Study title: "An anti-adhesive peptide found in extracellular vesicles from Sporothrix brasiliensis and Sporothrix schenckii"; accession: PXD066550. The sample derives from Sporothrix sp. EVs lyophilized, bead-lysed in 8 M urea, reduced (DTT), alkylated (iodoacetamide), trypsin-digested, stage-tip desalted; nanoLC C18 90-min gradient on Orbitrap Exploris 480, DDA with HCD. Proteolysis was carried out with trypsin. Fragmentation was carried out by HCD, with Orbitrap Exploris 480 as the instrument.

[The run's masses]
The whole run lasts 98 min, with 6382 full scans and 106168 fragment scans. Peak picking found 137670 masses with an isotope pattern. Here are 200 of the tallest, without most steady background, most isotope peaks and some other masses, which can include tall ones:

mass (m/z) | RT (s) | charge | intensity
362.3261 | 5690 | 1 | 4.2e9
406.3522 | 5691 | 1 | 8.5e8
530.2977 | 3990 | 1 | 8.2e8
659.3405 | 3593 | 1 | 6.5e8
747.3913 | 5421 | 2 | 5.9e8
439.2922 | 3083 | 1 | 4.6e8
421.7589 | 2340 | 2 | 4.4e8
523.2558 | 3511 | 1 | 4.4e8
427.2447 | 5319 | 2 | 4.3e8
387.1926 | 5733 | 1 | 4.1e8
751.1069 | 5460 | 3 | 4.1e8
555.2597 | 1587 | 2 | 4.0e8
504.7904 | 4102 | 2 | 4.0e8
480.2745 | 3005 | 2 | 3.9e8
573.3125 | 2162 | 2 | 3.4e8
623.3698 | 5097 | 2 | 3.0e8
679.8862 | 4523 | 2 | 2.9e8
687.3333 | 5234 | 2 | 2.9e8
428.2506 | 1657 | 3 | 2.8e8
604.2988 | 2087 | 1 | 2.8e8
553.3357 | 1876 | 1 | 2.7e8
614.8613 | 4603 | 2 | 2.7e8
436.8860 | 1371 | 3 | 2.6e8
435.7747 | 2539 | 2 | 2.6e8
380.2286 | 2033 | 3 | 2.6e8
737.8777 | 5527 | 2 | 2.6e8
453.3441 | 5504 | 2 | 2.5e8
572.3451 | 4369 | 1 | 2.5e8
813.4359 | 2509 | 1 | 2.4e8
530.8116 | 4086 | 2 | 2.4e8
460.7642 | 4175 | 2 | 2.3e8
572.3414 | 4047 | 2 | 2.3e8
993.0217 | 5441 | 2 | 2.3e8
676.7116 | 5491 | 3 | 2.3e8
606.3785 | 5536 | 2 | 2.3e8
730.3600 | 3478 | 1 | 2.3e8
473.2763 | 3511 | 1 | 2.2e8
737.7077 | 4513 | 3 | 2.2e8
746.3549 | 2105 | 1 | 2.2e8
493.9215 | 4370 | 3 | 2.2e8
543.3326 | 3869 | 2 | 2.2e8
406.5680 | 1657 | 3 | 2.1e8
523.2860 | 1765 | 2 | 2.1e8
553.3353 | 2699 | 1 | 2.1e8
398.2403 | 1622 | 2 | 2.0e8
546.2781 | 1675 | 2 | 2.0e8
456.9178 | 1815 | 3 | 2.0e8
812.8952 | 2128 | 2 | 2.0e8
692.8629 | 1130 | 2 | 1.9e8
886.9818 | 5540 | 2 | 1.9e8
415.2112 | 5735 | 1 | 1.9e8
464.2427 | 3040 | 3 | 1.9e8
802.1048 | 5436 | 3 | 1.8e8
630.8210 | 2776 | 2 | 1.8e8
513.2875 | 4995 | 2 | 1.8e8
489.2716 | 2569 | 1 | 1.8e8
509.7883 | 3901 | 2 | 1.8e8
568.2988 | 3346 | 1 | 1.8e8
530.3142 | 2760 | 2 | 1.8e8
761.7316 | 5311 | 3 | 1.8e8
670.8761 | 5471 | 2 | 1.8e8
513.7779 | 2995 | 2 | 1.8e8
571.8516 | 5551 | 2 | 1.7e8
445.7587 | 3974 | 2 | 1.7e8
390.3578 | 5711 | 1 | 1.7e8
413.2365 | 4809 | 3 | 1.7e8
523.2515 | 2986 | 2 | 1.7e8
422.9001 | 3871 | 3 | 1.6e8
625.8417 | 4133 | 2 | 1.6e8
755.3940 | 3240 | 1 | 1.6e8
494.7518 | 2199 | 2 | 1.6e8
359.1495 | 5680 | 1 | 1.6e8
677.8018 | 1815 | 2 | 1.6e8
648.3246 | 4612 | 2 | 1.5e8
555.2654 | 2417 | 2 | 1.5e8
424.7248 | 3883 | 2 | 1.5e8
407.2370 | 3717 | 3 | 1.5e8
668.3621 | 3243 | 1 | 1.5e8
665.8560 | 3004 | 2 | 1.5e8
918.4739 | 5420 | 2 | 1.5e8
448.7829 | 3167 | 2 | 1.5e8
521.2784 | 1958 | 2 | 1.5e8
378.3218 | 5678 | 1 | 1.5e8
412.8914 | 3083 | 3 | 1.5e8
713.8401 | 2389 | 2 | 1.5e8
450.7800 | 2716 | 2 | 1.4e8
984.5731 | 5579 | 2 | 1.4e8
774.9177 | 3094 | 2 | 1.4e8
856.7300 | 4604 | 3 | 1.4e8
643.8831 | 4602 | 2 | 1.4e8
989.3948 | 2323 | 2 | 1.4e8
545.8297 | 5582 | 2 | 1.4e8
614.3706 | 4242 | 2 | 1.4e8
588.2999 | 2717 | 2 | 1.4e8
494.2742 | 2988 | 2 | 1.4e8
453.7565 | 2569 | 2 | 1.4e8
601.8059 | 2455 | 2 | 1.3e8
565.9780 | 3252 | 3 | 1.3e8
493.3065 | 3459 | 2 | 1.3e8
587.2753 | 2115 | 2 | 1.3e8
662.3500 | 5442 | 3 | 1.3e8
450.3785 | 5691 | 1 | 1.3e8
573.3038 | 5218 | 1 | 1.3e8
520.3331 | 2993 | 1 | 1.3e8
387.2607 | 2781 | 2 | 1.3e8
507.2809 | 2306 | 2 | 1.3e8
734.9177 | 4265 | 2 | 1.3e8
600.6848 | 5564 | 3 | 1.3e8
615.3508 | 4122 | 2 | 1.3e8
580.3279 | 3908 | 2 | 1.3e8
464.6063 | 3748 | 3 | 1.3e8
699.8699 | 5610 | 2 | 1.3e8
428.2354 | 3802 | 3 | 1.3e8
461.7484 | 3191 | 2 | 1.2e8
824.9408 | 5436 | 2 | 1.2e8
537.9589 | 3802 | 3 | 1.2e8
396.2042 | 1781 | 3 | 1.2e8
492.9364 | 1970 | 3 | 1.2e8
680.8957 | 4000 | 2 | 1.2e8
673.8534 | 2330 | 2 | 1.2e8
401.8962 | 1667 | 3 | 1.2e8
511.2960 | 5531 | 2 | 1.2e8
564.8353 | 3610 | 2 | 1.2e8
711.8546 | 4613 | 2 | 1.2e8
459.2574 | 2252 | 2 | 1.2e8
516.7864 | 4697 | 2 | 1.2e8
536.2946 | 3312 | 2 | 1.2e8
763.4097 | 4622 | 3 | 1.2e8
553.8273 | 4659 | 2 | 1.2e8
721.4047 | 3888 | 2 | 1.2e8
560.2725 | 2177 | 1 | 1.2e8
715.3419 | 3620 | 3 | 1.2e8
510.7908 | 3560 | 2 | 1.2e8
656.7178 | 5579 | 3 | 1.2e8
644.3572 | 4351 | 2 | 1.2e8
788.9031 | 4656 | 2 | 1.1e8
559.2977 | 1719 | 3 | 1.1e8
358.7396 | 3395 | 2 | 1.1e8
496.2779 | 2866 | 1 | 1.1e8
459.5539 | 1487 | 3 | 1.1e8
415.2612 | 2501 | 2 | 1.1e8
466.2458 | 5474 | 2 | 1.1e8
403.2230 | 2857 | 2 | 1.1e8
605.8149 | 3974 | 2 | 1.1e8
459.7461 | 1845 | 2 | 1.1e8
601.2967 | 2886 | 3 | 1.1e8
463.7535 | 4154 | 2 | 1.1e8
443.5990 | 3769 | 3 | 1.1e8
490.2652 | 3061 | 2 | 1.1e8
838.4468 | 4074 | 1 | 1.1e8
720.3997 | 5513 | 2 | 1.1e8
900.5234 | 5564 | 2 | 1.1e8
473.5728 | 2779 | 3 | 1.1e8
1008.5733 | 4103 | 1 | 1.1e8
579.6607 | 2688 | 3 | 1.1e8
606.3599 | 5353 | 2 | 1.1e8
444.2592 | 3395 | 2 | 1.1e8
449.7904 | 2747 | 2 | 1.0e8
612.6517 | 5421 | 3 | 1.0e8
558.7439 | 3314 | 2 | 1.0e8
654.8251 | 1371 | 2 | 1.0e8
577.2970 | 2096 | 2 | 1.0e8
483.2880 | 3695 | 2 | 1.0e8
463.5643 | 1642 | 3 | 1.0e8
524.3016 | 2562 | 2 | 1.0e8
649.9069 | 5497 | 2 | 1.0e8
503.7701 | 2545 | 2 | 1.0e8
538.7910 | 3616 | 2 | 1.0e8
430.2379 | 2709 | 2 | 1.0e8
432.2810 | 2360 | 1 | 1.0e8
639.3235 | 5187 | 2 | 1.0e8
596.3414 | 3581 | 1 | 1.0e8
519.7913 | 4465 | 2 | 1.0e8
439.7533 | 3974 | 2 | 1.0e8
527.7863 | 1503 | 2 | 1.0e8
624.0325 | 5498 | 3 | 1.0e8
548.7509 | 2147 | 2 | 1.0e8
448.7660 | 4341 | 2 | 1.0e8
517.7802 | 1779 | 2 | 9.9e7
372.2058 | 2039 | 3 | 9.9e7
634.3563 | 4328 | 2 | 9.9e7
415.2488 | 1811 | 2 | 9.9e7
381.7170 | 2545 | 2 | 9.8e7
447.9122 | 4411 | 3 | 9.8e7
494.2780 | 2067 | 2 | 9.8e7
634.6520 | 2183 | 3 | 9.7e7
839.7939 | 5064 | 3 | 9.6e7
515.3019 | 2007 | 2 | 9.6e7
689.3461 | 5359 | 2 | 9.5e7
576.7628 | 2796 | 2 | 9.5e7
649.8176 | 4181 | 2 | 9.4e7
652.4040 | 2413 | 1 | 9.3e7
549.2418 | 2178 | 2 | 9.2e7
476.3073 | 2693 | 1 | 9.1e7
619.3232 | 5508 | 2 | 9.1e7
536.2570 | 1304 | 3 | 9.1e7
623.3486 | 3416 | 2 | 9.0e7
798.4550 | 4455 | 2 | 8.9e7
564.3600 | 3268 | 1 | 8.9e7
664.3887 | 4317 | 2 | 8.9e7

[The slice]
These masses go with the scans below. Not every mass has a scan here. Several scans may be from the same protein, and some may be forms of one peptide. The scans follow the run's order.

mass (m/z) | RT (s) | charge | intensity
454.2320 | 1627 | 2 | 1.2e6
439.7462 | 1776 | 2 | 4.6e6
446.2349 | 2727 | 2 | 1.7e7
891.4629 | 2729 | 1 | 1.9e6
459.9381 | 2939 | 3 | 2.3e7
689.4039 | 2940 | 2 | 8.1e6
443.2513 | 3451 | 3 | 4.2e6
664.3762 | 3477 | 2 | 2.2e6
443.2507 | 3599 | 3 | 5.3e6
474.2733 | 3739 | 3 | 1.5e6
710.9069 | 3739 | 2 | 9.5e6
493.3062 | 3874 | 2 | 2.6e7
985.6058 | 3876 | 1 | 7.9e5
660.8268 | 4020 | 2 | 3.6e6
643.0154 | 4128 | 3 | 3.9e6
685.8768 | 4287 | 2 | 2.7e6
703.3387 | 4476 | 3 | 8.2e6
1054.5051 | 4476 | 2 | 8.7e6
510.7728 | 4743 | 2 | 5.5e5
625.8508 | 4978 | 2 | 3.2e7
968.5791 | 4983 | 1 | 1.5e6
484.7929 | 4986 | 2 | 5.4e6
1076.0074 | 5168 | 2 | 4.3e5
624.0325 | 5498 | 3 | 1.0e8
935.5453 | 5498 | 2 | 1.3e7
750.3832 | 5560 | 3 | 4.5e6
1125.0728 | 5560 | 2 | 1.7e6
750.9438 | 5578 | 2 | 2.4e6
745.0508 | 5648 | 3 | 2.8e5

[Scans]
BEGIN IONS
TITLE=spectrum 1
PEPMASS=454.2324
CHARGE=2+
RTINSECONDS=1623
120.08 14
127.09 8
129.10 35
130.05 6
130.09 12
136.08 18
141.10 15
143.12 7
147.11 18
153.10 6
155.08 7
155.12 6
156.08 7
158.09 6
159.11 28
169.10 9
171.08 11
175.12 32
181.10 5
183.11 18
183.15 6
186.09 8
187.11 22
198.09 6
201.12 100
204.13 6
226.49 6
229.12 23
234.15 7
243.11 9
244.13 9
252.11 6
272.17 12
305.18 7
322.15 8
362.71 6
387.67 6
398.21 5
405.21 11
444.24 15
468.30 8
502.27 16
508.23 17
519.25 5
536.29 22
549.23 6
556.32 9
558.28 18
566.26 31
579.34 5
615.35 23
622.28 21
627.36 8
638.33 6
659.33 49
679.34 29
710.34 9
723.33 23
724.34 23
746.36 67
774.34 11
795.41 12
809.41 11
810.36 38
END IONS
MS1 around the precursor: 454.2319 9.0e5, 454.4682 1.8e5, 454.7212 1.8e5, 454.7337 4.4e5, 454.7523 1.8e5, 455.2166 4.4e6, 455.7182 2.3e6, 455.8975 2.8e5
Candidate sequences:
* DLINM[Oxidation]ASK (prob. 0.99)
Source protein: rRNA 2'-O-methyltransferase fibrillarin (NOP1, A0ABP0BS61, Sporothrix eucalyptigena)
Annotated peaks: 147.11 is y1 | 234.15 is y2 | 305.18 is y3 | 566.26 is y5 | 679.34 is y6 | 229.12 is b2 | 129.10 is y1-18 | 130.09 is y1-17 | 502.27 is y5-64 | 549.23 is y5-17 | 615.35 is y6-64 | 201.12 is a2

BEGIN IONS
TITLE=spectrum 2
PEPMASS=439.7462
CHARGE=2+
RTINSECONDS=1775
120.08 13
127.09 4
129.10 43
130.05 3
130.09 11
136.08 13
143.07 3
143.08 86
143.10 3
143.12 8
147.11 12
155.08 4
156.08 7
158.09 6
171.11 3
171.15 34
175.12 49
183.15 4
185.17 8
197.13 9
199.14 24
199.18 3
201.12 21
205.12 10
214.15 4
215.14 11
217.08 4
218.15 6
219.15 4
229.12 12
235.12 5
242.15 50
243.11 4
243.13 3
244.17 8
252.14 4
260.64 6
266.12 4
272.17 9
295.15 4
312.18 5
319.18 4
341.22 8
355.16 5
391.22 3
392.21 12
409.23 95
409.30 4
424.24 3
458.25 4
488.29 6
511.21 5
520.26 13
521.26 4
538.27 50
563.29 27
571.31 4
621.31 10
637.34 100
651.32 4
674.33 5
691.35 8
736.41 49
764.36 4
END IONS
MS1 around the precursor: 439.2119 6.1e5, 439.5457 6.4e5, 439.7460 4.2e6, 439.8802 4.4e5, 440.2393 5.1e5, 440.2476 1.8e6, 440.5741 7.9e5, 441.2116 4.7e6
Candidate sequences:
* [Carbamyl]-VVVEPHR (prob. 0.90)
Source protein: rRNA 2'-O-methyltransferase fibrillarin (NOP1, A0ABP0BS61, Sporothrix eucalyptigena)
Annotated peaks: 175.12 is y1 | 312.18 is y2 | 409.23 is y3 | 538.27 is y4 | 637.34 is y5 | 319.18 is y5^2 | 736.41 is y6 | 143.08 is b1 | 242.15 is b2 | 341.22 is b3 | 158.09 is y1-17 | 295.15 is y2-17 | 392.21 is y3-17 | 520.26 is y4-18 | 260.64 is y4-18^2 | 214.15 is a2 | 171.15 is internal-VV-28 | 199.14 is internal-VV | 201.12 is internal-VE-28 | 229.12 is internal-VE | 235.12 is internal-PH

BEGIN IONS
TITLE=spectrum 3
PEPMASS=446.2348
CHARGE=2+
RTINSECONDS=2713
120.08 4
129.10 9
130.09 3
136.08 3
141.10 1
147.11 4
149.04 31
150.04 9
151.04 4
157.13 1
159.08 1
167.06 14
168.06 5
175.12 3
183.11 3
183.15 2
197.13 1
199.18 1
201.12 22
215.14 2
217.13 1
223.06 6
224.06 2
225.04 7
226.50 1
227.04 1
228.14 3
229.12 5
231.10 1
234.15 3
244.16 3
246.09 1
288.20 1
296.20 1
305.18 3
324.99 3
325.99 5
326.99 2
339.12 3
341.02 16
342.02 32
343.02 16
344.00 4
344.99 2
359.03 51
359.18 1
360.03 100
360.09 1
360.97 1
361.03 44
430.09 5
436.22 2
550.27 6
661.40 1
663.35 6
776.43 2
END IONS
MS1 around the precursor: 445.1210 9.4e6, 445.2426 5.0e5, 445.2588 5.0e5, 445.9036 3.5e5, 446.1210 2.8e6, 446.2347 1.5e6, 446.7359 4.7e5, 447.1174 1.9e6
Against scan 1, the neutral mass is about 16.00 Da lighter. The peaks in common include that scan's b2, y1, y2 and y3. Moved by the same mass: that scan's y5 to 550.27, y6 to 663.35.
Candidate sequences:
* DLINMASK (prob. 0.90)
Source protein: rRNA 2'-O-methyltransferase fibrillarin (NOP1, A0ABP0BS61, Sporothrix eucalyptigena)
Annotated peaks: 147.11 is y1 | 234.15 is y2 | 305.18 is y3 | 436.22 is y4 | 550.27 is y5 | 663.35 is y6 | 776.43 is y7 | 229.12 is b2 | 129.10 is y1-18 | 130.09 is y1-17 | 201.12 is a2

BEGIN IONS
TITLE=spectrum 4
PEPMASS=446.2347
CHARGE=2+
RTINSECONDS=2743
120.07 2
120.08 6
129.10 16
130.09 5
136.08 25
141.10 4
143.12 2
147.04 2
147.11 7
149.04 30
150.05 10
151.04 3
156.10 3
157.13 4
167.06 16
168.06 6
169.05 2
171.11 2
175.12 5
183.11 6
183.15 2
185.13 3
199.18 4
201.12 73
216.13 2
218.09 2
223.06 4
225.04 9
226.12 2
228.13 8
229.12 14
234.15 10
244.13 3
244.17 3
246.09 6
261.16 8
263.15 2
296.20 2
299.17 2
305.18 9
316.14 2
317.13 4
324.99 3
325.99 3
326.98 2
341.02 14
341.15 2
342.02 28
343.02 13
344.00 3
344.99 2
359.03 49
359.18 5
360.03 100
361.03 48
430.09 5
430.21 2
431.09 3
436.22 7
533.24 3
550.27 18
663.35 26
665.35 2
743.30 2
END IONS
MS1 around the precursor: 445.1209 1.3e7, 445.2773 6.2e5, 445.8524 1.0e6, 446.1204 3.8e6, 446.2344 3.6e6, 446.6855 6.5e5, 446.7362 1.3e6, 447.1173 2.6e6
The same precursor as scan 3. Shared peaks include scan 3's b2, y1, y2, y3, y4, y5 and y6.
Candidate sequences:
* DLINMASK (prob. 0.99)
Source protein: rRNA 2'-O-methyltransferase fibrillarin (NOP1, A0ABP0BS61, Sporothrix eucalyptigena)
Annotated peaks: 147.11 is y1 | 234.15 is y2 | 305.18 is y3 | 436.22 is y4 | 550.27 is y5 | 663.35 is y6 | 229.12 is b2 | 129.10 is y1-18 | 130.09 is y1-17 | 216.13 is y2-18 | 533.24 is y5-17 | 201.12 is a2 | 317.13 is internal-NMA | 359.18 is internal-INM | 430.21 is internal-INMA

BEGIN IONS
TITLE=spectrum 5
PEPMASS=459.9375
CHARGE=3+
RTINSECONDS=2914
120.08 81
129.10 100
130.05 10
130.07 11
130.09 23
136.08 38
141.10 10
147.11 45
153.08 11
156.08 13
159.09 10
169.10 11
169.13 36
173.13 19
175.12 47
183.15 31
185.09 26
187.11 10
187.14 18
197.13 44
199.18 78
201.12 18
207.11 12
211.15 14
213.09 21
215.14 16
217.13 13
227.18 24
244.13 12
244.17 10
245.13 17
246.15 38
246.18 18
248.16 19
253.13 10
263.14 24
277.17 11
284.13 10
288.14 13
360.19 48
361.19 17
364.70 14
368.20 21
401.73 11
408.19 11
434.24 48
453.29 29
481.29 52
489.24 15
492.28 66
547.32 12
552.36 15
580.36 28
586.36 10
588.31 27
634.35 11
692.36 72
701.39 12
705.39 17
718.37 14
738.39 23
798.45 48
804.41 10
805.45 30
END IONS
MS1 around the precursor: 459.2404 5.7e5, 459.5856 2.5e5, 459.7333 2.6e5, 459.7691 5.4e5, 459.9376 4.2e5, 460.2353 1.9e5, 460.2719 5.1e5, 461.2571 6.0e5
Candidate sequences:
* RPNIVPIVQDAR (prob. 0.99)
Source protein: rRNA 2'-O-methyltransferase fibrillarin (NOP1, A0ABP0BS61, Sporothrix eucalyptigena)
Annotated peaks: 175.12 is y1 | 246.15 is y2 | 361.19 is y3 | 489.24 is y4 | 245.13 is y4^2 | 588.31 is y5 | 701.39 is y6 | 798.45 is y7 | 368.20 is b3 | 481.29 is b4 | 580.36 is b5 | 453.29 is a4

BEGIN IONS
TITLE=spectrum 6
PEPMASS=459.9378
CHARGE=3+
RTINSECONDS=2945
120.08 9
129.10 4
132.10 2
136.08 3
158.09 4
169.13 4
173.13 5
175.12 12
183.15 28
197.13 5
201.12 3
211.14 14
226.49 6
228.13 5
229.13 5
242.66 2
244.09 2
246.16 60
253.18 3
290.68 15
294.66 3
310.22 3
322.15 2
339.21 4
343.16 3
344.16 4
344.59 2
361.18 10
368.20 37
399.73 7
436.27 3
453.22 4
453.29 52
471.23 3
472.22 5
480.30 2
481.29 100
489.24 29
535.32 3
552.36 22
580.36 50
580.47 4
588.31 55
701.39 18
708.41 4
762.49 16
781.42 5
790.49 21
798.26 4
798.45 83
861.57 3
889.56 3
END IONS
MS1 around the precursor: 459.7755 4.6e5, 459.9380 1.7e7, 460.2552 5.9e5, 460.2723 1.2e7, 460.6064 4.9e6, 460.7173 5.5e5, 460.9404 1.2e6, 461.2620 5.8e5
Same precursor as scan 5. The peaks in common include that scan's b5, y1, y2, y3, y4, y5, y6 and y7.
Candidate sequences:
* RPNIVPIVQDAR (prob. 0.99)
Source protein: rRNA 2'-O-methyltransferase fibrillarin (NOP1, A0ABP0BS61, Sporothrix eucalyptigena)
Annotated peaks: 175.12 is y1 | 246.16 is y2 | 361.18 is y3 | 489.24 is y4 | 588.31 is y5 | 294.66 is y5^2 | 701.39 is y6 | 798.45 is y7 | 399.73 is y7^2 | 368.20 is b3 | 481.29 is b4 | 580.36 is b5 | 290.68 is b5^2 | 339.21 is b6^2 | 790.49 is b7 | 889.56 is b8 | 158.09 is y1-17 | 229.13 is y2-17 | 344.16 is y3-17 | 471.23 is y4-18 | 472.22 is y4-17 | 781.42 is y7-17 | 453.29 is a4 | 552.36 is a5 | 762.49 is a7 | 861.57 is a8 | 169.13 is internal-VP-28 | 183.15 is internal-PI-28 | 197.13 is internal-VP | 211.14 is internal-PI | 228.13 is internal-NI | 244.09 is internal-QD | 310.22 is internal-IVP | 343.16 is internal-VQD

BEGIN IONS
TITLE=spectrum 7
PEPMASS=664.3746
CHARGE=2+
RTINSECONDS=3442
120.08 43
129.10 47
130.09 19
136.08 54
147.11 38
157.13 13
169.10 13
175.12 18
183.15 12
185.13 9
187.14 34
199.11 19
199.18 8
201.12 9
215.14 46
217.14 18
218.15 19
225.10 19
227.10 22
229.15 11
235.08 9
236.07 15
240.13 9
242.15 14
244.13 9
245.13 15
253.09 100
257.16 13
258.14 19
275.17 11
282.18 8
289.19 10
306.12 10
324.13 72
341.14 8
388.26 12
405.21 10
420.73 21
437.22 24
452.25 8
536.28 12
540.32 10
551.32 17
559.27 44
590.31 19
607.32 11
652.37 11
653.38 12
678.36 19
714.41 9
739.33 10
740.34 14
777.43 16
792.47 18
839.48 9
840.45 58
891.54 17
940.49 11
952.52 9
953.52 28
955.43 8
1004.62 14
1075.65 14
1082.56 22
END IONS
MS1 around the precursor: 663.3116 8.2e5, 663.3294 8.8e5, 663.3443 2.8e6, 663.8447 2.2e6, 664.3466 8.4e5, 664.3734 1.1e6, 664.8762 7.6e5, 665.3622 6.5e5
Candidate sequences:
* DHALVAAVYLQK (prob. 0.99)
Source protein: rRNA 2'-O-methyltransferase fibrillarin (NOP1, A0ABP0BS61, Sporothrix eucalyptigena)
Annotated peaks: 147.11 is y1 | 275.17 is y2 | 388.26 is y3 | 551.32 is y4 | 792.47 is y7 | 891.54 is y8 | 1004.62 is y9 | 1075.65 is y10 | 253.09 is b2 | 324.13 is b3 | 437.22 is b4 | 536.28 is b5 | 607.32 is b6 | 678.36 is b7 | 777.43 is b8 | 940.49 is b9 | 129.10 is y1-18 | 130.09 is y1-17 | 257.16 is y2-18 | 258.14 is y2-17 | 235.08 is b2-18 | 306.12 is b3-18 | 225.10 is a2 | 157.13 is internal-AL-28 | 185.13 is internal-AL | 242.15 is internal-LQ | 405.21 is internal-YLQ | 136.08 is imm(Y)

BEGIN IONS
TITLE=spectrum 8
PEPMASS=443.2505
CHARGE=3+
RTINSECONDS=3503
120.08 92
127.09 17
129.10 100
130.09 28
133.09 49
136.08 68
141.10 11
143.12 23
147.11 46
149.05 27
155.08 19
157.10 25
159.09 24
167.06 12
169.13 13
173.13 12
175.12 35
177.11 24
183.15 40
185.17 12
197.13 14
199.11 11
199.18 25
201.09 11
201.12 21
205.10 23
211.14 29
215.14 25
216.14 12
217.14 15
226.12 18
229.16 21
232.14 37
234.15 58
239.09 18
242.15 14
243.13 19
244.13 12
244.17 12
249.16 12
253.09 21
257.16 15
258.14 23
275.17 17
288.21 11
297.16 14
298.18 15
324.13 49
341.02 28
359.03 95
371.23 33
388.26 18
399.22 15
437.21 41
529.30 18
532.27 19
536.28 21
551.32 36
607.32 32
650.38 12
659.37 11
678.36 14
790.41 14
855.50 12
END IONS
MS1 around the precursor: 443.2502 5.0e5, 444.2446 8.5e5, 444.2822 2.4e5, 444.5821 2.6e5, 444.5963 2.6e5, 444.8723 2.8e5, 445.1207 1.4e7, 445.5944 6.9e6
The same neutral mass as scan 7, in a different charge state. Shared peaks include scan 7's b4, b5, b6, b7, y1, y2, y3 and y4.
Candidate sequences:
* DHALVAAVYLQK (prob. 0.99)
Source protein: rRNA 2'-O-methyltransferase fibrillarin (NOP1, A0ABP0BS61, Sporothrix eucalyptigena)
Annotated peaks: 147.11 is y1 | 275.17 is y2 | 388.26 is y3 | 551.32 is y4 | 253.09 is b2 | 324.13 is b3 | 437.21 is b4 | 536.28 is b5 | 607.32 is b6 | 678.36 is b7 | 129.10 is y1-18 | 130.09 is y1-17 | 257.16 is y2-18 | 258.14 is y2-17 | 371.23 is y3-17 | 242.15 is internal-VAA | 136.08 is imm(Y)

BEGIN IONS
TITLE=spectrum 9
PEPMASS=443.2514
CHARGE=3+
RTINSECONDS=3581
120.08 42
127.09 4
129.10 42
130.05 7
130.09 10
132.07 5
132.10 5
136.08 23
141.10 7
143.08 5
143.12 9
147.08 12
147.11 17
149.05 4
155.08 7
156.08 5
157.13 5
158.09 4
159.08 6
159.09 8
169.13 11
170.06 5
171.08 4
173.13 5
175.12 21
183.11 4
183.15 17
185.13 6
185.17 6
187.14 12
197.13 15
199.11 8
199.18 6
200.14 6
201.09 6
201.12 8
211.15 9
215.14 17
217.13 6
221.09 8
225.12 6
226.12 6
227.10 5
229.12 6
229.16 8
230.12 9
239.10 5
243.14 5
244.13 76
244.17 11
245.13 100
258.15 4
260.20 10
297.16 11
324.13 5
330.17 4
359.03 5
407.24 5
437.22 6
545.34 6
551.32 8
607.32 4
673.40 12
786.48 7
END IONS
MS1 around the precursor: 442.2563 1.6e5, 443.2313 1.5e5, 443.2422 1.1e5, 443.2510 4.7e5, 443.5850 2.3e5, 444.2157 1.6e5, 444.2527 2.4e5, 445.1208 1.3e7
Same neutral mass as scan 7, in a different charge state, but 2 min later. The peaks in common include that scan's b3, b4, b6, y1 and y4.
Candidate sequences:
* DHALVAAVYLQK (prob. 0.90)
Source protein: rRNA 2'-O-methyltransferase fibrillarin (NOP1, A0ABP0BS61, Sporothrix eucalyptigena)
Annotated peaks: 147.11 is y1 | 551.32 is y4 | 324.13 is b3 | 437.22 is b4 | 607.32 is b6 | 129.10 is y1-18 | 130.09 is y1-17 | 258.15 is y2-17 | 136.08 is imm(Y)

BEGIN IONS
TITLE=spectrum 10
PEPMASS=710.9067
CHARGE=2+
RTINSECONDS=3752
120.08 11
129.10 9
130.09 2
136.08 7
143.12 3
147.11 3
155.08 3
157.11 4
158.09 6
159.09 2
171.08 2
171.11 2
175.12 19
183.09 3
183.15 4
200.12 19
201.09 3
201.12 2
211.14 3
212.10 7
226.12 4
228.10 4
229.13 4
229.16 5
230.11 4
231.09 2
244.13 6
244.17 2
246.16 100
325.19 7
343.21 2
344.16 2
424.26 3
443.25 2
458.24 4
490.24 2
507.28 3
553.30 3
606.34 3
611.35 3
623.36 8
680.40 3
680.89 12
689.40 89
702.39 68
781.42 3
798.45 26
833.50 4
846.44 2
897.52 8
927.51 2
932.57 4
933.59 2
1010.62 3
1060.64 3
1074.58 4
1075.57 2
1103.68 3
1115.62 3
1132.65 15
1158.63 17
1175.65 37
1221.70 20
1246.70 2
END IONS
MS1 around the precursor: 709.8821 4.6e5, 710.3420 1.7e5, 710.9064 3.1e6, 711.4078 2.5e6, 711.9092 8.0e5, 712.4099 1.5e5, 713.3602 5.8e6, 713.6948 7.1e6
Relative to scan 6, this peptide measures about 43.01 Da heavier. Shared peaks include that scan's y1, y2 and y7. Moved by the same mass: that scan's b5 to 623.36, b7 to 833.50, b8 to 932.57.
Candidate sequences:
* [Carbamyl]-RPNIVPIVQDAR (prob. 0.85)
Source protein: rRNA 2'-O-methyltransferase fibrillarin (NOP1, A0ABP0BS61, Sporothrix eucalyptigena)
Annotated peaks: 175.12 is y1 | 246.16 is y2 | 798.45 is y7 | 897.52 is y8 | 1010.62 is y9 | 1221.70 is y11 | 611.35 is y11^2 | 200.12 is b1 | 623.36 is b5 | 833.50 is b7 | 932.57 is b8 | 1060.64 is b9 | 1175.65 is b10 | 1246.70 is b11 | 157.11 is y1-18 | 158.09 is y1-17 | 229.13 is y2-17 | 344.16 is y3-17 | 781.42 is y7-17 | 606.34 is b5-17 | 1158.63 is b10-17 | 702.39 is precursor-17^2 | 183.15 is internal-PI-28 | 211.14 is internal-PI | 212.10 is internal-PN | 325.19 is internal-PNI | 424.26 is internal-PNIV | 553.30 is internal-PIVQD

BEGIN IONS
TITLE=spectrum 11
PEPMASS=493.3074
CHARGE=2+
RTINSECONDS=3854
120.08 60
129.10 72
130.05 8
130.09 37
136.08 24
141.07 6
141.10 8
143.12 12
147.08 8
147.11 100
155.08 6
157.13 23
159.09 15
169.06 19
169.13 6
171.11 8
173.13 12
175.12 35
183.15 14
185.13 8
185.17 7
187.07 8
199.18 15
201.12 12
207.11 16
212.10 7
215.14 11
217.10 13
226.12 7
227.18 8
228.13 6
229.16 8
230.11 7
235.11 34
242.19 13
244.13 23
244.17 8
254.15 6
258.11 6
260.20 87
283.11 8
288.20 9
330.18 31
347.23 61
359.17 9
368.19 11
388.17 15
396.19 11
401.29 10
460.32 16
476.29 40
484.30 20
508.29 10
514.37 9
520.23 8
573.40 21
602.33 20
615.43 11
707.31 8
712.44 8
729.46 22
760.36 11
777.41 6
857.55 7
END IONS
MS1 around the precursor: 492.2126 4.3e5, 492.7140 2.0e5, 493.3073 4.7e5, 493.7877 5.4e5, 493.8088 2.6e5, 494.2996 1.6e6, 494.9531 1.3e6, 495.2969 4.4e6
Candidate sequences:
* QGGGLLLSIK (prob. 0.99)
Source protein: rRNA 2'-O-methyltransferase fibrillarin (NOP1, A0ABP0BS61, Sporothrix eucalyptigena)
Annotated peaks: 147.11 is y1 | 260.20 is y2 | 347.23 is y3 | 460.32 is y4 | 573.40 is y5 | 857.55 is y9 | 129.10 is y1-18 | 130.09 is y1-17 | 242.19 is y2-18 | 169.06 is b2-17 | 283.11 is b4-17 | 396.19 is b5-17 | 508.29 is b6-18 | 484.30 is precursor-18^2 | 228.13 is internal-GGL

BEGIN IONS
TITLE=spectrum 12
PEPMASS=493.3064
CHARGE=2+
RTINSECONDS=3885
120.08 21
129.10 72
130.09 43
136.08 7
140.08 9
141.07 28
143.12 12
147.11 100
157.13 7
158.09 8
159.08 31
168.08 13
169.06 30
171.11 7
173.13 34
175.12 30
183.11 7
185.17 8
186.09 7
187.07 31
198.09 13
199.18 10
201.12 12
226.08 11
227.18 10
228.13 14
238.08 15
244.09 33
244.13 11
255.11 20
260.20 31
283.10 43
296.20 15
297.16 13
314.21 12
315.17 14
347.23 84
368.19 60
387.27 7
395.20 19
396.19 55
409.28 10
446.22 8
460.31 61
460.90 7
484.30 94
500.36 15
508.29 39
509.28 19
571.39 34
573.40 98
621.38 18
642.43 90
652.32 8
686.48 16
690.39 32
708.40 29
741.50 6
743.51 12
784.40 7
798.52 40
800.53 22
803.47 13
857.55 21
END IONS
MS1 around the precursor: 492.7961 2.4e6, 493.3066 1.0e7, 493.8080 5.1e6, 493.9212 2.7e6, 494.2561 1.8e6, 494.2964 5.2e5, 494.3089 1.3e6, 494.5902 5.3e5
Same precursor as scan 11. Shared peaks include that scan's y1, y2, y3, y4, y5 and y9.
Candidate sequences:
* QGGGLLLSIK (prob. 0.99)
Source protein: rRNA 2'-O-methyltransferase fibrillarin (NOP1, A0ABP0BS61, Sporothrix eucalyptigena)
Annotated peaks: 147.11 is y1 | 260.20 is y2 | 347.23 is y3 | 460.31 is y4 | 573.40 is y5 | 686.48 is y6 | 743.51 is y7 | 800.53 is y8 | 857.55 is y9 | 186.09 is b2 | 129.10 is y1-18 | 130.09 is y1-17 | 168.08 is b2-18 | 169.06 is b2-17 | 226.08 is b3-17 | 283.10 is b4-17 | 395.20 is b5-18 | 396.19 is b5-17 | 508.29 is b6-18 | 621.38 is b7-18 | 708.40 is b8-18 | 158.09 is a2 | 484.30 is precursor-18^2 | 143.12 is internal-GL-28 | 171.11 is internal-GL | 173.13 is internal-LS-28 | 183.11 is internal-LS-18 | 199.18 is internal-LL-28 | 201.12 is internal-LS | 227.18 is internal-LL | 228.13 is internal-GGL | 296.20 is internal-LLS-18 | 314.21 is internal-LLS

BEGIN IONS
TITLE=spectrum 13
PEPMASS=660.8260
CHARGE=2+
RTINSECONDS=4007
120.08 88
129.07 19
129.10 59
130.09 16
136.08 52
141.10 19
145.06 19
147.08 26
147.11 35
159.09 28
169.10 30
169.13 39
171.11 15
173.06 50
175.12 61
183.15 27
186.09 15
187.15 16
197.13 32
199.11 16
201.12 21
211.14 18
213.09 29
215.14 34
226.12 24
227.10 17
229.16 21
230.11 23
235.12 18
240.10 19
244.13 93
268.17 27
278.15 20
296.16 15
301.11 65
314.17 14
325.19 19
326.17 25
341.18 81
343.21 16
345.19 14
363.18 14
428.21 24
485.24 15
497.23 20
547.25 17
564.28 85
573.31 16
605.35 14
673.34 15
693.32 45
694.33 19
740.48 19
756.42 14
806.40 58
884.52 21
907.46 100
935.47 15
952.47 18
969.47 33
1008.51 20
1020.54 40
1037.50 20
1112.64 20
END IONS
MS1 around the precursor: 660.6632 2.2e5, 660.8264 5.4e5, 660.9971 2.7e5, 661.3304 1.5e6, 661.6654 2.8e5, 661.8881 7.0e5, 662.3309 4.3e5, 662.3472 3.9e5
Candidate sequences:
* [Carbamyl]-EQLTLEPYER (prob. 0.90)
Source protein: rRNA 2'-O-methyltransferase fibrillarin (NOP1, A0ABP0BS61, Sporothrix eucalyptigena)
Annotated peaks: 175.12 is y1 | 564.28 is y4 | 693.32 is y5 | 806.40 is y6 | 907.46 is y7 | 1020.54 is y8 | 173.06 is b1 | 301.11 is b2 | 547.25 is y4-17 | 497.23 is b4-18 | 145.06 is a1 | 136.08 is imm(Y)

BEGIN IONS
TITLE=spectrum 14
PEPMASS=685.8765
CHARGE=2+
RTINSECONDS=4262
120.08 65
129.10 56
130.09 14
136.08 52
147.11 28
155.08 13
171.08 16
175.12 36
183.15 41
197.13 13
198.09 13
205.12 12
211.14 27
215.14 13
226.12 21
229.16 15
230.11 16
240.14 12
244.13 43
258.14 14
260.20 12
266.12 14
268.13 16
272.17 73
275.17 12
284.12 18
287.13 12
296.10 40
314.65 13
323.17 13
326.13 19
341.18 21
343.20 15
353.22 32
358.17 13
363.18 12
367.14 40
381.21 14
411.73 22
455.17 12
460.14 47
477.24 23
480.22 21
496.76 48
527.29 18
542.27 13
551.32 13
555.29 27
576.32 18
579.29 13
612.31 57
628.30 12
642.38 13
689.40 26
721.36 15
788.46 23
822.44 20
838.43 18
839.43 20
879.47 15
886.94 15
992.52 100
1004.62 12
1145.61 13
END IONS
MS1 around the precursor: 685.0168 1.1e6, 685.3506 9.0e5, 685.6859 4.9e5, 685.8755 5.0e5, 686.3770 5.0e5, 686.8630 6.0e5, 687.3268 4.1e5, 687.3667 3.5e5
Against scan 7, the neutral mass is about 43.00 Da heavier. Shared peaks include scan 7's y1, y2, y4 and y9. Shifted by that mass: that scan's b2 to 296.10, b3 to 367.14, b4 to 480.22, b5 to 579.29, b7 to 721.36.
Candidate sequences:
* [Carbamyl]-DHALVAAVYLQK (prob. 0.75)
Source protein: rRNA 2'-O-methyltransferase fibrillarin (NOP1, A0ABP0BS61, Sporothrix eucalyptigena), if the peptide is right
Annotated peaks: 147.11 is y1 | 275.17 is y2 | 551.32 is y4 | 1004.62 is y9 | 296.10 is b2 | 367.14 is b3 | 480.22 is b4 | 579.29 is b5 | 721.36 is b7 | 129.10 is y1-18 | 130.09 is y1-17 | 258.14 is y2-17 | 136.08 is imm(Y)

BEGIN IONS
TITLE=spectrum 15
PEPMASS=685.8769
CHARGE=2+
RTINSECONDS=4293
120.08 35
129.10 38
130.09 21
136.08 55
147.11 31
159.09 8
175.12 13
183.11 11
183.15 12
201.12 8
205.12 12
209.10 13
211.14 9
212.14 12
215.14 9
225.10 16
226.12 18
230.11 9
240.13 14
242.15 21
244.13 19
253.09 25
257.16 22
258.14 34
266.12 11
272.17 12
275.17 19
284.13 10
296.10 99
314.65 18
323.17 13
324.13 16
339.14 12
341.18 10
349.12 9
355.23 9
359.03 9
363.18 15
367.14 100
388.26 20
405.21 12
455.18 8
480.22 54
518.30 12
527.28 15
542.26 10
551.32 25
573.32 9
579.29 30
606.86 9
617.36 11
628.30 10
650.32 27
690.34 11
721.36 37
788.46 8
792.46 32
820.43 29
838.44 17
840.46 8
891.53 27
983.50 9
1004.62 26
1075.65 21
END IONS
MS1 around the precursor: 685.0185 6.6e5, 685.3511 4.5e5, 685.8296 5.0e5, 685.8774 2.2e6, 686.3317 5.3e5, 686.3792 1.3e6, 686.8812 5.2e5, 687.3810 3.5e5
Compared with scan 7, this peptide measures about 43.00 Da heavier. The peaks in common include scan 7's y1, y2, y3, y4, y7, y8, y9 and y10. Moved by the same mass: scan 7's b2 to 296.10, b3 to 367.14, b4 to 480.22, b5 to 579.29, b7 to 721.36.
Candidate sequences:
* [Carbamyl]-DHALVAAVYLQK (prob. 0.90)
Source protein: rRNA 2'-O-methyltransferase fibrillarin (NOP1, A0ABP0BS61, Sporothrix eucalyptigena)
Annotated peaks: 147.11 is y1 | 275.17 is y2 | 388.26 is y3 | 551.32 is y4 | 792.46 is y7 | 891.53 is y8 | 1004.62 is y9 | 1075.65 is y10 | 606.86 is y11^2 | 296.10 is b2 | 367.14 is b3 | 480.22 is b4 | 579.29 is b5 | 721.36 is b7 | 820.43 is b8 | 983.50 is b9 | 129.10 is y1-18 | 130.09 is y1-17 | 257.16 is y2-18 | 258.14 is y2-17 | 349.12 is b3-18 | 339.14 is a3 | 209.10 is internal-HA | 242.15 is internal-LQ | 355.23 is internal-ALVA | 405.21 is internal-YLQ | 136.08 is imm(Y)

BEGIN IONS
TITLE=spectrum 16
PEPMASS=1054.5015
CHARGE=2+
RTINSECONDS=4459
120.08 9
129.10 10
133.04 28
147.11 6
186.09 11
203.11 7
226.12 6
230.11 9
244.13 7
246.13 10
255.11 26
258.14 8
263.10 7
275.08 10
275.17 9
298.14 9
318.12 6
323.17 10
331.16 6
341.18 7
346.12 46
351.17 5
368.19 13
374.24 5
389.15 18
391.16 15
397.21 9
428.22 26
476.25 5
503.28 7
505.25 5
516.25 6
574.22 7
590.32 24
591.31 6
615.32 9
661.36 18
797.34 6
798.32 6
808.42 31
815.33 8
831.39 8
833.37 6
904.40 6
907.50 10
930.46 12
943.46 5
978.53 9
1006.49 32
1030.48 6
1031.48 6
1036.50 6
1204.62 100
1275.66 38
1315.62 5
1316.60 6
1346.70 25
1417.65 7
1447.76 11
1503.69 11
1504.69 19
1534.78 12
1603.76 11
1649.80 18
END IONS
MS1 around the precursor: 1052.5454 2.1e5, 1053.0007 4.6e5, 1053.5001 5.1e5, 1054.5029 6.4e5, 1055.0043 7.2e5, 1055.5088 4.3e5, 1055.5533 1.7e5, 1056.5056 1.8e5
Candidate sequences:
* ANC[Carbamidomethyl]IDSTAAPEAVFASEVQK (prob. 0.99)
Source protein: rRNA 2'-O-methyltransferase fibrillarin (NOP1, A0ABP0BS61, Sporothrix eucalyptigena)
Annotated peaks: 147.11 is y1 | 275.17 is y2 | 374.24 is y3 | 503.28 is y4 | 590.32 is y5 | 661.36 is y6 | 808.42 is y7 | 907.50 is y8 | 978.53 is y9 | 1204.62 is y11 | 1275.66 is y12 | 1346.70 is y13 | 1447.76 is y14 | 1534.78 is y15 | 1649.80 is y16 | 186.09 is b2 | 346.12 is b3 | 129.10 is y1-18 | 258.14 is y2-17 | 815.33 is b8-18 | 318.12 is a3 | 226.12 is internal-TAA-18 | 244.13 is internal-TAA | 275.08 is internal-NC[Carbamidomethyl] | 298.14 is internal-APE | 331.16 is internal-STAA | 341.18 is internal-TAAP | 389.15 is internal-C[Carbamidomethyl]ID | 397.21 is internal-PEAV | 615.32 is internal-PEAVFA | 120.08 is imm(F) | 133.04 is imm(C(cam))

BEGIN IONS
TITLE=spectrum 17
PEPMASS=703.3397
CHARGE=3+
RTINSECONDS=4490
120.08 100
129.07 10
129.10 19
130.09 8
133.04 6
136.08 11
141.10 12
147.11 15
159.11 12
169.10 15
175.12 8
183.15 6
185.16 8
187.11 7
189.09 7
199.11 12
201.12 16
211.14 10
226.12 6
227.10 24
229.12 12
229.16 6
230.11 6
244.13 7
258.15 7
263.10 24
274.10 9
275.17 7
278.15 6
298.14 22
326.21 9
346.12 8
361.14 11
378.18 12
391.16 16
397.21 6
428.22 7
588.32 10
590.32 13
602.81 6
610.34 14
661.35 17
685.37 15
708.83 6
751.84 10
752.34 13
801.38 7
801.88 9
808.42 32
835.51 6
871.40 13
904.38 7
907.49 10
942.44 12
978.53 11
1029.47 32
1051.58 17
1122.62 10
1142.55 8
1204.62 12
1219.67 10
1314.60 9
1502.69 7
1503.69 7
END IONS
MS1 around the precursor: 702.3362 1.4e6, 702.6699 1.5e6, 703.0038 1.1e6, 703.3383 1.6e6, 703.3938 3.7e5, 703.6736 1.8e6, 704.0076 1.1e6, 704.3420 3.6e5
Same neutral mass as scan 16, in a different charge state. The peaks in common include scan 16's y1, y2, y5, y6, y7, y8, y9 and y11.
Candidate sequences:
* ANC[Carbamidomethyl]IDSTAAPEAVFASEVQK (prob. 0.90)
Source protein: rRNA 2'-O-methyltransferase fibrillarin (NOP1, A0ABP0BS61, Sporothrix eucalyptigena)
Annotated peaks: 147.11 is y1 | 275.17 is y2 | 590.32 is y5 | 661.35 is y6 | 808.42 is y7 | 907.49 is y8 | 978.53 is y9 | 1204.62 is y11 | 602.81 is y11^2 | 346.12 is b3 | 904.38 is b9 | 129.10 is y1-18 | 130.09 is y1-17 | 258.15 is y2-17 | 226.12 is internal-TAA-18 | 244.13 is internal-TAA | 298.14 is internal-APE | 397.21 is internal-PEAV | 120.08 is imm(F) | 133.04 is imm(C(cam))

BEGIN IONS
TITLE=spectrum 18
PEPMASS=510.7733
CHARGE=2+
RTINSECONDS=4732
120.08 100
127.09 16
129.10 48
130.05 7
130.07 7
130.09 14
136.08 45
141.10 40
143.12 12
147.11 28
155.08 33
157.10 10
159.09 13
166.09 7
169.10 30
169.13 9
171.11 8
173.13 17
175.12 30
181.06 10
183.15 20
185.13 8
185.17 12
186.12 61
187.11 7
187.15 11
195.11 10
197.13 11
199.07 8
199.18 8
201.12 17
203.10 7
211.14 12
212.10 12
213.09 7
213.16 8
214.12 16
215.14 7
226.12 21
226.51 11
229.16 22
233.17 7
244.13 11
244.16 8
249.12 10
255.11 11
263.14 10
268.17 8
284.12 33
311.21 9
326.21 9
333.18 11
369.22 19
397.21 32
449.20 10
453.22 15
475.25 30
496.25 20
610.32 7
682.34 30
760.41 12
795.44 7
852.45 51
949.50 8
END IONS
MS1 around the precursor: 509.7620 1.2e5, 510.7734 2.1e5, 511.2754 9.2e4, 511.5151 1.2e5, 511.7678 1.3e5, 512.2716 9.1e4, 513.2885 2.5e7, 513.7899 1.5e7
Candidate sequences:
* APGISVYGEK (prob. 0.99)
Source protein: rRNA 2'-O-methyltransferase fibrillarin (NOP1, A0ABP0BS61, Sporothrix eucalyptigena)
Annotated peaks: 147.11 is y1 | 333.18 is y3 | 496.25 is y4 | 682.34 is y6 | 852.45 is y8 | 949.50 is y9 | 475.25 is y9^2 | 169.10 is b2 | 226.12 is b3 | 129.10 is y1-18 | 130.09 is y1-17 | 141.10 is a2 | 268.17 is internal-PGI | 449.20 is internal-VYGE | 136.08 is imm(Y)

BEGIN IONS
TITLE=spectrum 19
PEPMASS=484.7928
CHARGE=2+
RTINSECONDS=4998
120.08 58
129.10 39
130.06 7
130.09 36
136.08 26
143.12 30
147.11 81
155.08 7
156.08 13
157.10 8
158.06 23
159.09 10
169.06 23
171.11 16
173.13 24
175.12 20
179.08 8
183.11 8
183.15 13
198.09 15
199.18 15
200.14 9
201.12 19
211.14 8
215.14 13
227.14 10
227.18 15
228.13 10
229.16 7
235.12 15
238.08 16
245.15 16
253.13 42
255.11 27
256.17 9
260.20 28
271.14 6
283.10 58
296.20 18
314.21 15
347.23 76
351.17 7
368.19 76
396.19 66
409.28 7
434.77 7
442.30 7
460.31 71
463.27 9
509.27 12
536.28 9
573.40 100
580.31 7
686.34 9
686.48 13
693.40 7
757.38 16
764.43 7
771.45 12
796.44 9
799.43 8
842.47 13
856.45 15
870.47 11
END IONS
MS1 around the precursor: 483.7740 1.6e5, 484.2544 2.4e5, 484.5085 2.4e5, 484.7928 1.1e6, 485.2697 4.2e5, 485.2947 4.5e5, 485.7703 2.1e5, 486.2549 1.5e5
Relative to scan 12, the neutral mass is about 17.03 Da lighter. Recurring here: scan 12's y1, y2, y3, y4, y5 and y6. Shifted by that mass: scan 12's b2 to 169.06.
Candidate sequences:
* [Gln->pyro-Glu]-QGGGLLLSIK (prob. 0.99)
Source protein: rRNA 2'-O-methyltransferase fibrillarin (NOP1, A0ABP0BS61, Sporothrix eucalyptigena)
Annotated peaks: 147.11 is y1 | 260.20 is y2 | 347.23 is y3 | 460.31 is y4 | 573.40 is y5 | 686.48 is y6 | 169.06 is b2 | 283.10 is b4 | 396.19 is b5 | 509.27 is b6 | 129.10 is y1-18 | 130.09 is y1-17 | 442.30 is y4-18 | 198.09 is a3 | 255.11 is a4 | 368.19 is a5 | 143.12 is internal-GL-28 | 171.11 is internal-GL | 173.13 is internal-LS-28 | 183.11 is internal-LS-18 | 199.18 is internal-LL-28 | 201.12 is internal-LS | 227.18 is internal-LL | 228.13 is internal-GGL | 296.20 is internal-LLS-18 | 314.21 is internal-LLS

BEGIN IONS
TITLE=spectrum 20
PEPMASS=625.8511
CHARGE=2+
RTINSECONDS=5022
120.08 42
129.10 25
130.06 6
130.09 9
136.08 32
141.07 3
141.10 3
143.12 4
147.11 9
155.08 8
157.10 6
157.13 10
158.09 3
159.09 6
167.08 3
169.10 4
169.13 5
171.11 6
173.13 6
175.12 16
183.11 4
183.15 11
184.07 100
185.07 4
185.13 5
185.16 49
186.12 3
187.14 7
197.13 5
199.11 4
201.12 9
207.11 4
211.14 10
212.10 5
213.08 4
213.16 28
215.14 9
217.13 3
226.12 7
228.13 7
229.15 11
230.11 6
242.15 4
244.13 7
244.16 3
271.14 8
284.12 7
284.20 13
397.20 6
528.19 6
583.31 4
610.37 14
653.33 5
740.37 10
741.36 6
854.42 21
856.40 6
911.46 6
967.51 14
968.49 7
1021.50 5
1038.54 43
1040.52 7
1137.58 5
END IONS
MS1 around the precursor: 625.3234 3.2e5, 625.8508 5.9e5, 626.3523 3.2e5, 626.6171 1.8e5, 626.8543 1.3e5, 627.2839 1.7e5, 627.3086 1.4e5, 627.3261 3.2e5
Candidate sequences:
* IVALNASM[Oxidation]FLR (prob. 0.85)
Source protein: rRNA 2'-O-methyltransferase fibrillarin (NOP1, A0ABP0BS61, Sporothrix eucalyptigena)
Annotated peaks: 175.12 is y1 | 740.37 is y6 | 854.42 is y7 | 967.51 is y8 | 1038.54 is y9 | 213.16 is b2 | 284.20 is b3 | 158.09 is y1-17 | 185.16 is a2 | 120.08 is imm(F)

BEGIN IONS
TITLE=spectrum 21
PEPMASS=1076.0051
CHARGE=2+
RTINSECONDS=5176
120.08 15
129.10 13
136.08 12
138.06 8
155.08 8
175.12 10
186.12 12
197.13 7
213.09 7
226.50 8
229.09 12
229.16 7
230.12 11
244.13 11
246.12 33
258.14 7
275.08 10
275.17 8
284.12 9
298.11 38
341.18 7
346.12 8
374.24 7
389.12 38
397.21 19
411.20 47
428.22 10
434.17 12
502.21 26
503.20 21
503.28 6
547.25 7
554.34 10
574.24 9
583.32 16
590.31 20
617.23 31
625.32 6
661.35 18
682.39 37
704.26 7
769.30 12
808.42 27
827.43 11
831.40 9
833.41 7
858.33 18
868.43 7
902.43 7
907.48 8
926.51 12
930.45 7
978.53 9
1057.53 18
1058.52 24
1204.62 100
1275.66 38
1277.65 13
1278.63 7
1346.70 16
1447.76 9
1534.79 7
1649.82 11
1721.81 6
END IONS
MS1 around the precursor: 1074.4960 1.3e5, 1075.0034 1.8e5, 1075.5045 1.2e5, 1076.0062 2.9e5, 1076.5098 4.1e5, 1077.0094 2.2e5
Compared with scan 17, this peptide measures about 43.00 Da heavier. Shared peaks include scan 17's y2, y5, y6, y7, y8, y9 and y11. Shifted by that mass: scan 17's b3 to 389.12.
Candidate sequences:
* [Carbamyl]-ANC[Carbamidomethyl]IDSTAAPEAVFASEVQK (prob. 0.90)
Source protein: rRNA 2'-O-methyltransferase fibrillarin (NOP1, A0ABP0BS61, Sporothrix eucalyptigena)
Annotated peaks: 275.17 is y2 | 374.24 is y3 | 503.28 is y4 | 590.31 is y5 | 661.35 is y6 | 808.42 is y7 | 907.48 is y8 | 978.53 is y9 | 1204.62 is y11 | 1275.66 is y12 | 1346.70 is y13 | 1447.76 is y14 | 1534.79 is y15 | 1649.82 is y16 | 229.09 is b2 | 389.12 is b3 | 502.21 is b4 | 617.23 is b5 | 704.26 is b6 | 129.10 is y1-18 | 258.14 is y2-17 | 858.33 is b8-18 | 244.13 is internal-TAA | 275.08 is internal-NC[Carbamidomethyl] | 341.18 is internal-TAAP | 397.21 is internal-PEAV | 120.08 is imm(F)

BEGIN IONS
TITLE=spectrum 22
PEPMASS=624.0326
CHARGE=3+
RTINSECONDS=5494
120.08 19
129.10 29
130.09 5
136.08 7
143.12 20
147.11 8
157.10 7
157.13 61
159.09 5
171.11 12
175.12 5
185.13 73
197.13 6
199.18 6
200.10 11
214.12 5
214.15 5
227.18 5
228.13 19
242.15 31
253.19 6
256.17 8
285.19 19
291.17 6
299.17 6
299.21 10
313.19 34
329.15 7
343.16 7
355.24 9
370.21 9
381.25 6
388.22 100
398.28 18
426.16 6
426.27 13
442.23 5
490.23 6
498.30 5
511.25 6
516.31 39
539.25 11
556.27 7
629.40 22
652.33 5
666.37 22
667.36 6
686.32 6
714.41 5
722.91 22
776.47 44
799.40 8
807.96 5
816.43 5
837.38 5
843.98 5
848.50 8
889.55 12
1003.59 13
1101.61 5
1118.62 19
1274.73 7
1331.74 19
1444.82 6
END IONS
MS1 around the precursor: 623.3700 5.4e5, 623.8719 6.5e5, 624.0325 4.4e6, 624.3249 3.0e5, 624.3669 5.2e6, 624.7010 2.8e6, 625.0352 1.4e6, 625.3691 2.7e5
Candidate sequences:
* LAAGILGGVDNLFIKPGSK (prob. 0.99)
Source protein: rRNA 2'-O-methyltransferase fibrillarin (NOP1, A0ABP0BS61, Sporothrix eucalyptigena)
Annotated peaks: 147.11 is y1 | 291.17 is y3 | 388.22 is y4 | 516.31 is y5 | 629.40 is y6 | 776.47 is y7 | 889.55 is y8 | 1003.59 is y9 | 1118.62 is y10 | 1331.74 is y13 | 666.37 is y13^2 | 1444.82 is y14 | 722.91 is y14^2 | 807.96 is y16^2 | 185.13 is b2 | 256.17 is b3 | 313.19 is b4 | 426.27 is b5 | 129.10 is y1-18 | 130.09 is y1-17 | 370.21 is y4-18 | 498.30 is y5-18 | 714.41 is y14-17^2 | 157.13 is a2 | 285.19 is a4 | 398.28 is a5 | 143.12 is internal-GI-28 | 157.10 is internal-GV | 171.11 is internal-GI | 199.18 is internal-IL-28 | 200.10 is internal-AAG | 214.12 is internal-GGV | 227.18 is internal-IL | 228.13 is internal-NL | 242.15 is internal-AGI | 329.15 is internal-VDN | 343.16 is internal-DNL | 355.24 is internal-AGIL | 442.23 is internal-VDNL | 490.23 is internal-DNLF | 120.08 is imm(F)

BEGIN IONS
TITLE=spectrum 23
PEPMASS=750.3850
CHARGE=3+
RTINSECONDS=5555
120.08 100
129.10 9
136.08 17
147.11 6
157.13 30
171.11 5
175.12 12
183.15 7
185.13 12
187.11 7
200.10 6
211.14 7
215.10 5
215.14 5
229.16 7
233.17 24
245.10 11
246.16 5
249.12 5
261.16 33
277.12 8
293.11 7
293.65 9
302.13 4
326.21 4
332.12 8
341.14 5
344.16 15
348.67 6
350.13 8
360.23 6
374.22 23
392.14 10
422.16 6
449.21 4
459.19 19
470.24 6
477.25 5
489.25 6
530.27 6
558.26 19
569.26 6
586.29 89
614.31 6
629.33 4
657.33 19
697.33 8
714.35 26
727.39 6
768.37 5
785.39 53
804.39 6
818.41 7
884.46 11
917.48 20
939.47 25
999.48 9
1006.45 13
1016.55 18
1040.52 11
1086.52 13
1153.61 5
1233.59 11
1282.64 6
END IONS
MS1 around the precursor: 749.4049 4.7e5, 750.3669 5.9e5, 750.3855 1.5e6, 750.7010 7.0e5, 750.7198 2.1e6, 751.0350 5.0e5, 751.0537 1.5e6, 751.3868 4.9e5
Candidate sequences:
* FLVPM[Oxidation]VDVVFSDVAQPDQAR (prob. 0.99)
Source protein: rRNA 2'-O-methyltransferase fibrillarin (NOP1, A0ABP0BS61, Sporothrix eucalyptigena)
Annotated peaks: 175.12 is y1 | 246.16 is y2 | 374.22 is y3 | 489.25 is y4 | 586.29 is y5 | 293.65 is y5^2 | 714.35 is y6 | 785.39 is y7 | 884.46 is y8 | 999.48 is y9 | 1086.52 is y10 | 1233.59 is y11 | 261.16 is b2 | 360.23 is b3 | 818.41 is b7 | 917.48 is b8 | 1016.55 is b9 | 569.26 is y5-17 | 697.33 is y6-17 | 348.67 is y6-18^2 | 768.37 is y7-17 | 233.17 is a2 | 171.11 is internal-VA | 187.11 is internal-VD-28 | 200.10 is internal-AQ | 215.10 is internal-VD | 245.10 is internal-PM[Oxidation] | 302.13 is internal-SDV | 332.12 is internal-FSD-18 | 341.14 is internal-QPD | 344.16 is internal-VPM[Oxidation] | 350.13 is internal-FSD | 558.26 is internal-PM[Oxidation]VDV | 657.33 is internal-PM[Oxidation]VDVV | 120.08 is imm(F)

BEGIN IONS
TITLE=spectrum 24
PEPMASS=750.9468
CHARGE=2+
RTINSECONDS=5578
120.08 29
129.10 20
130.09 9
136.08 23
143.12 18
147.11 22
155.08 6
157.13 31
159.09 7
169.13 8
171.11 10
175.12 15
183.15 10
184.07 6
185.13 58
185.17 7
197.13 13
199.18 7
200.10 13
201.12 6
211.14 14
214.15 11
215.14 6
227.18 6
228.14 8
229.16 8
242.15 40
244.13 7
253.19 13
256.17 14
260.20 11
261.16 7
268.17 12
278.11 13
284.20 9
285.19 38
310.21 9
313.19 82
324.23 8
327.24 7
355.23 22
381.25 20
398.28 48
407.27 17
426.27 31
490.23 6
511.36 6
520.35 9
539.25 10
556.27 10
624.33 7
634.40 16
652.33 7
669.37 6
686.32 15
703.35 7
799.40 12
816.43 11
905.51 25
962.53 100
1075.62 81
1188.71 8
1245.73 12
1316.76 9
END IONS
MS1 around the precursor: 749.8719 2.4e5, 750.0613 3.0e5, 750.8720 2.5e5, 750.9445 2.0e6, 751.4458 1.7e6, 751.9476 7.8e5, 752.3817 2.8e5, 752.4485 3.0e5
Against scan 22, the neutral mass is about 369.20 Da lighter. Recurring here: scan 22's b2, b3, b4, b5 and y1. Shifted by that mass: scan 22's y6 to 260.20 (y2 here), y7 to 407.27 (y3 here), y8 to 520.35 (y4 here), y9 to 634.40 (y5 here), y13 to 962.53 (y9 here).
Candidate sequences:
* LAAGILGGVDNLFIK (prob. 0.99)
Source protein: rRNA 2'-O-methyltransferase fibrillarin (NOP1, A0ABP0BS61, Sporothrix eucalyptigena)
Annotated peaks: 147.11 is y1 | 260.20 is y2 | 407.27 is y3 | 520.35 is y4 | 634.40 is y5 | 905.51 is y8 | 962.53 is y9 | 1075.62 is y10 | 1188.71 is y11 | 1245.73 is y12 | 1316.76 is y13 | 185.13 is b2 | 256.17 is b3 | 313.19 is b4 | 426.27 is b5 | 129.10 is y1-18 | 130.09 is y1-17 | 157.13 is a2 | 285.19 is a4 | 398.28 is a5 | 143.12 is internal-GI-28 | 171.11 is internal-GI | 199.18 is internal-IL-28 | 200.10 is internal-AAG | 227.18 is internal-IL | 228.14 is internal-NL | 242.15 is internal-AGI | 261.16 is internal-LF | 284.20 is internal-GIL | 355.23 is internal-AGIL | 490.23 is internal-DNLF | 120.08 is imm(F)

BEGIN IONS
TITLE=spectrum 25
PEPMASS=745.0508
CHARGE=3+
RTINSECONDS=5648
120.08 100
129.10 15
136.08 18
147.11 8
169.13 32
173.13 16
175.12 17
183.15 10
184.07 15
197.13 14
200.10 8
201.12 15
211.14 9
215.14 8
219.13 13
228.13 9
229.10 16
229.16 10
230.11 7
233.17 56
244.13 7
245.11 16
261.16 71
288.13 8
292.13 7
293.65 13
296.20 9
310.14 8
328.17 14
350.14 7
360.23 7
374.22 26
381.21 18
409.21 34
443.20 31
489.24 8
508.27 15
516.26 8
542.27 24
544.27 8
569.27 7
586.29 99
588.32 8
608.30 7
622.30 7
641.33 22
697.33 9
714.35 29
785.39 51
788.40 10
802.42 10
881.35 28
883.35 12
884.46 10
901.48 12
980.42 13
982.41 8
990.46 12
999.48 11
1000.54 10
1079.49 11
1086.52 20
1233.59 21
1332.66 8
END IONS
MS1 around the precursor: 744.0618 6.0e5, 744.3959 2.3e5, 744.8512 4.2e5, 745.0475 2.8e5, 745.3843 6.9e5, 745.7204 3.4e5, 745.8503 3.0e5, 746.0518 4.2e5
Relative to scan 23, this peptide measures about 16.00 Da lighter. Shared peaks include that scan's y5, y5^2, y6, y7, y8, y9, y10 and y11. Shifted by that mass: that scan's b7 to 802.42, b8 to 901.48.
Candidate sequences:
* FLVPMVDVVFSDVAQPDQAR (prob. 0.99)
Source protein: rRNA 2'-O-methyltransferase fibrillarin (NOP1, A0ABP0BS61, Sporothrix eucalyptigena)
Annotated peaks: 175.12 is y1 | 374.22 is y3 | 489.24 is y4 | 586.29 is y5 | 293.65 is y5^2 | 714.35 is y6 | 785.39 is y7 | 884.46 is y8 | 999.48 is y9 | 1086.52 is y10 | 1233.59 is y11 | 1332.66 is y12 | 261.16 is b2 | 588.32 is b5 | 802.42 is b7 | 901.48 is b8 | 569.27 is y5-17 | 697.33 is y6-17 | 608.30 is y11-18^2 | 233.17 is a2 | 169.13 is internal-VP-28 | 197.13 is internal-VP | 200.10 is internal-AQ | 328.17 is internal-VPM | 350.14 is internal-FSD | 443.20 is internal-PMVD | 542.27 is internal-PMVDV | 641.33 is internal-PMVDVV | 120.08 is imm(F)

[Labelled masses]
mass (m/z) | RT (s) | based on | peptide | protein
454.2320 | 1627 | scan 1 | DLINM[Oxidation]ASK | NOP1
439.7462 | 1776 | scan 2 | [Carbamyl]-VVVEPHR | NOP1
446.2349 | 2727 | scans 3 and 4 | DLINMASK | NOP1
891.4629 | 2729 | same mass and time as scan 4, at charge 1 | DLINMASK | NOP1
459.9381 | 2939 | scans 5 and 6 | RPNIVPIVQDAR | NOP1
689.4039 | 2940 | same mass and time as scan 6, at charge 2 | RPNIVPIVQDAR | NOP1
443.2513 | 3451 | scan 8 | DHALVAAVYLQK | NOP1
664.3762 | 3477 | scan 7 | DHALVAAVYLQK | NOP1
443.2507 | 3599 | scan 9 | DHALVAAVYLQK | NOP1
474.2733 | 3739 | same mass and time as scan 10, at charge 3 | [Carbamyl]-RPNIVPIVQDAR | NOP1
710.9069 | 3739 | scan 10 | [Carbamyl]-RPNIVPIVQDAR | NOP1
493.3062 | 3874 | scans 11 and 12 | QGGGLLLSIK | NOP1
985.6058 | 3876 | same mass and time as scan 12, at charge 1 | QGGGLLLSIK | NOP1
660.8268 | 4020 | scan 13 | [Carbamyl]-EQLTLEPYER | NOP1
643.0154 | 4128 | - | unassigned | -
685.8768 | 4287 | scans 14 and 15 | [Carbamyl]-DHALVAAVYLQK | NOP1
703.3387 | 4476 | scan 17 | ANC[Carbamidomethyl]IDSTAAPEAVFASEVQK | NOP1
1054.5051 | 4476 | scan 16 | ANC[Carbamidomethyl]IDSTAAPEAVFASEVQK | NOP1
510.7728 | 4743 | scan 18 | APGISVYGEK | NOP1
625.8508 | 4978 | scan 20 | IVALNASM[Oxidation]FLR | NOP1
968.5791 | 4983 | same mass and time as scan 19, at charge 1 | [Gln->pyro-Glu]-QGGGLLLSIK | NOP1
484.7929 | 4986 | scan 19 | [Gln->pyro-Glu]-QGGGLLLSIK | NOP1
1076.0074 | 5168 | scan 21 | [Carbamyl]-ANC[Carbamidomethyl]IDSTAAPEAVFASEVQK | NOP1
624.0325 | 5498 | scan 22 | LAAGILGGVDNLFIKPGSK | NOP1
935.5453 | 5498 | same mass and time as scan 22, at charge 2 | LAAGILGGVDNLFIKPGSK | NOP1
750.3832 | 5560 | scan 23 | FLVPM[Oxidation]VDVVFSDVAQPDQAR | NOP1
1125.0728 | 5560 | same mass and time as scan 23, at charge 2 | FLVPM[Oxidation]VDVVFSDVAQPDQAR | NOP1
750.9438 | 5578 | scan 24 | LAAGILGGVDNLFIK | NOP1
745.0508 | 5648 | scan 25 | FLVPMVDVVFSDVAQPDQAR | NOP1

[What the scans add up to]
- Scans 1, 2, 3, 4, 5, 6, 7, 8, 9, 10, 11, 12, 13, 15, 16, 17, 18, 19, 20, 21, 22, 23, 24 and 25: 12 peptides of rRNA 2'-O-methyltransferase fibrillarin (NOP1, A0ABP0BS61, Sporothrix eucalyptigena). These scans cover residues 79-85, 106-115, 146-164, 201-220, 227-287 and 297-318 of its 322 residues. Scan 14 may belong here too.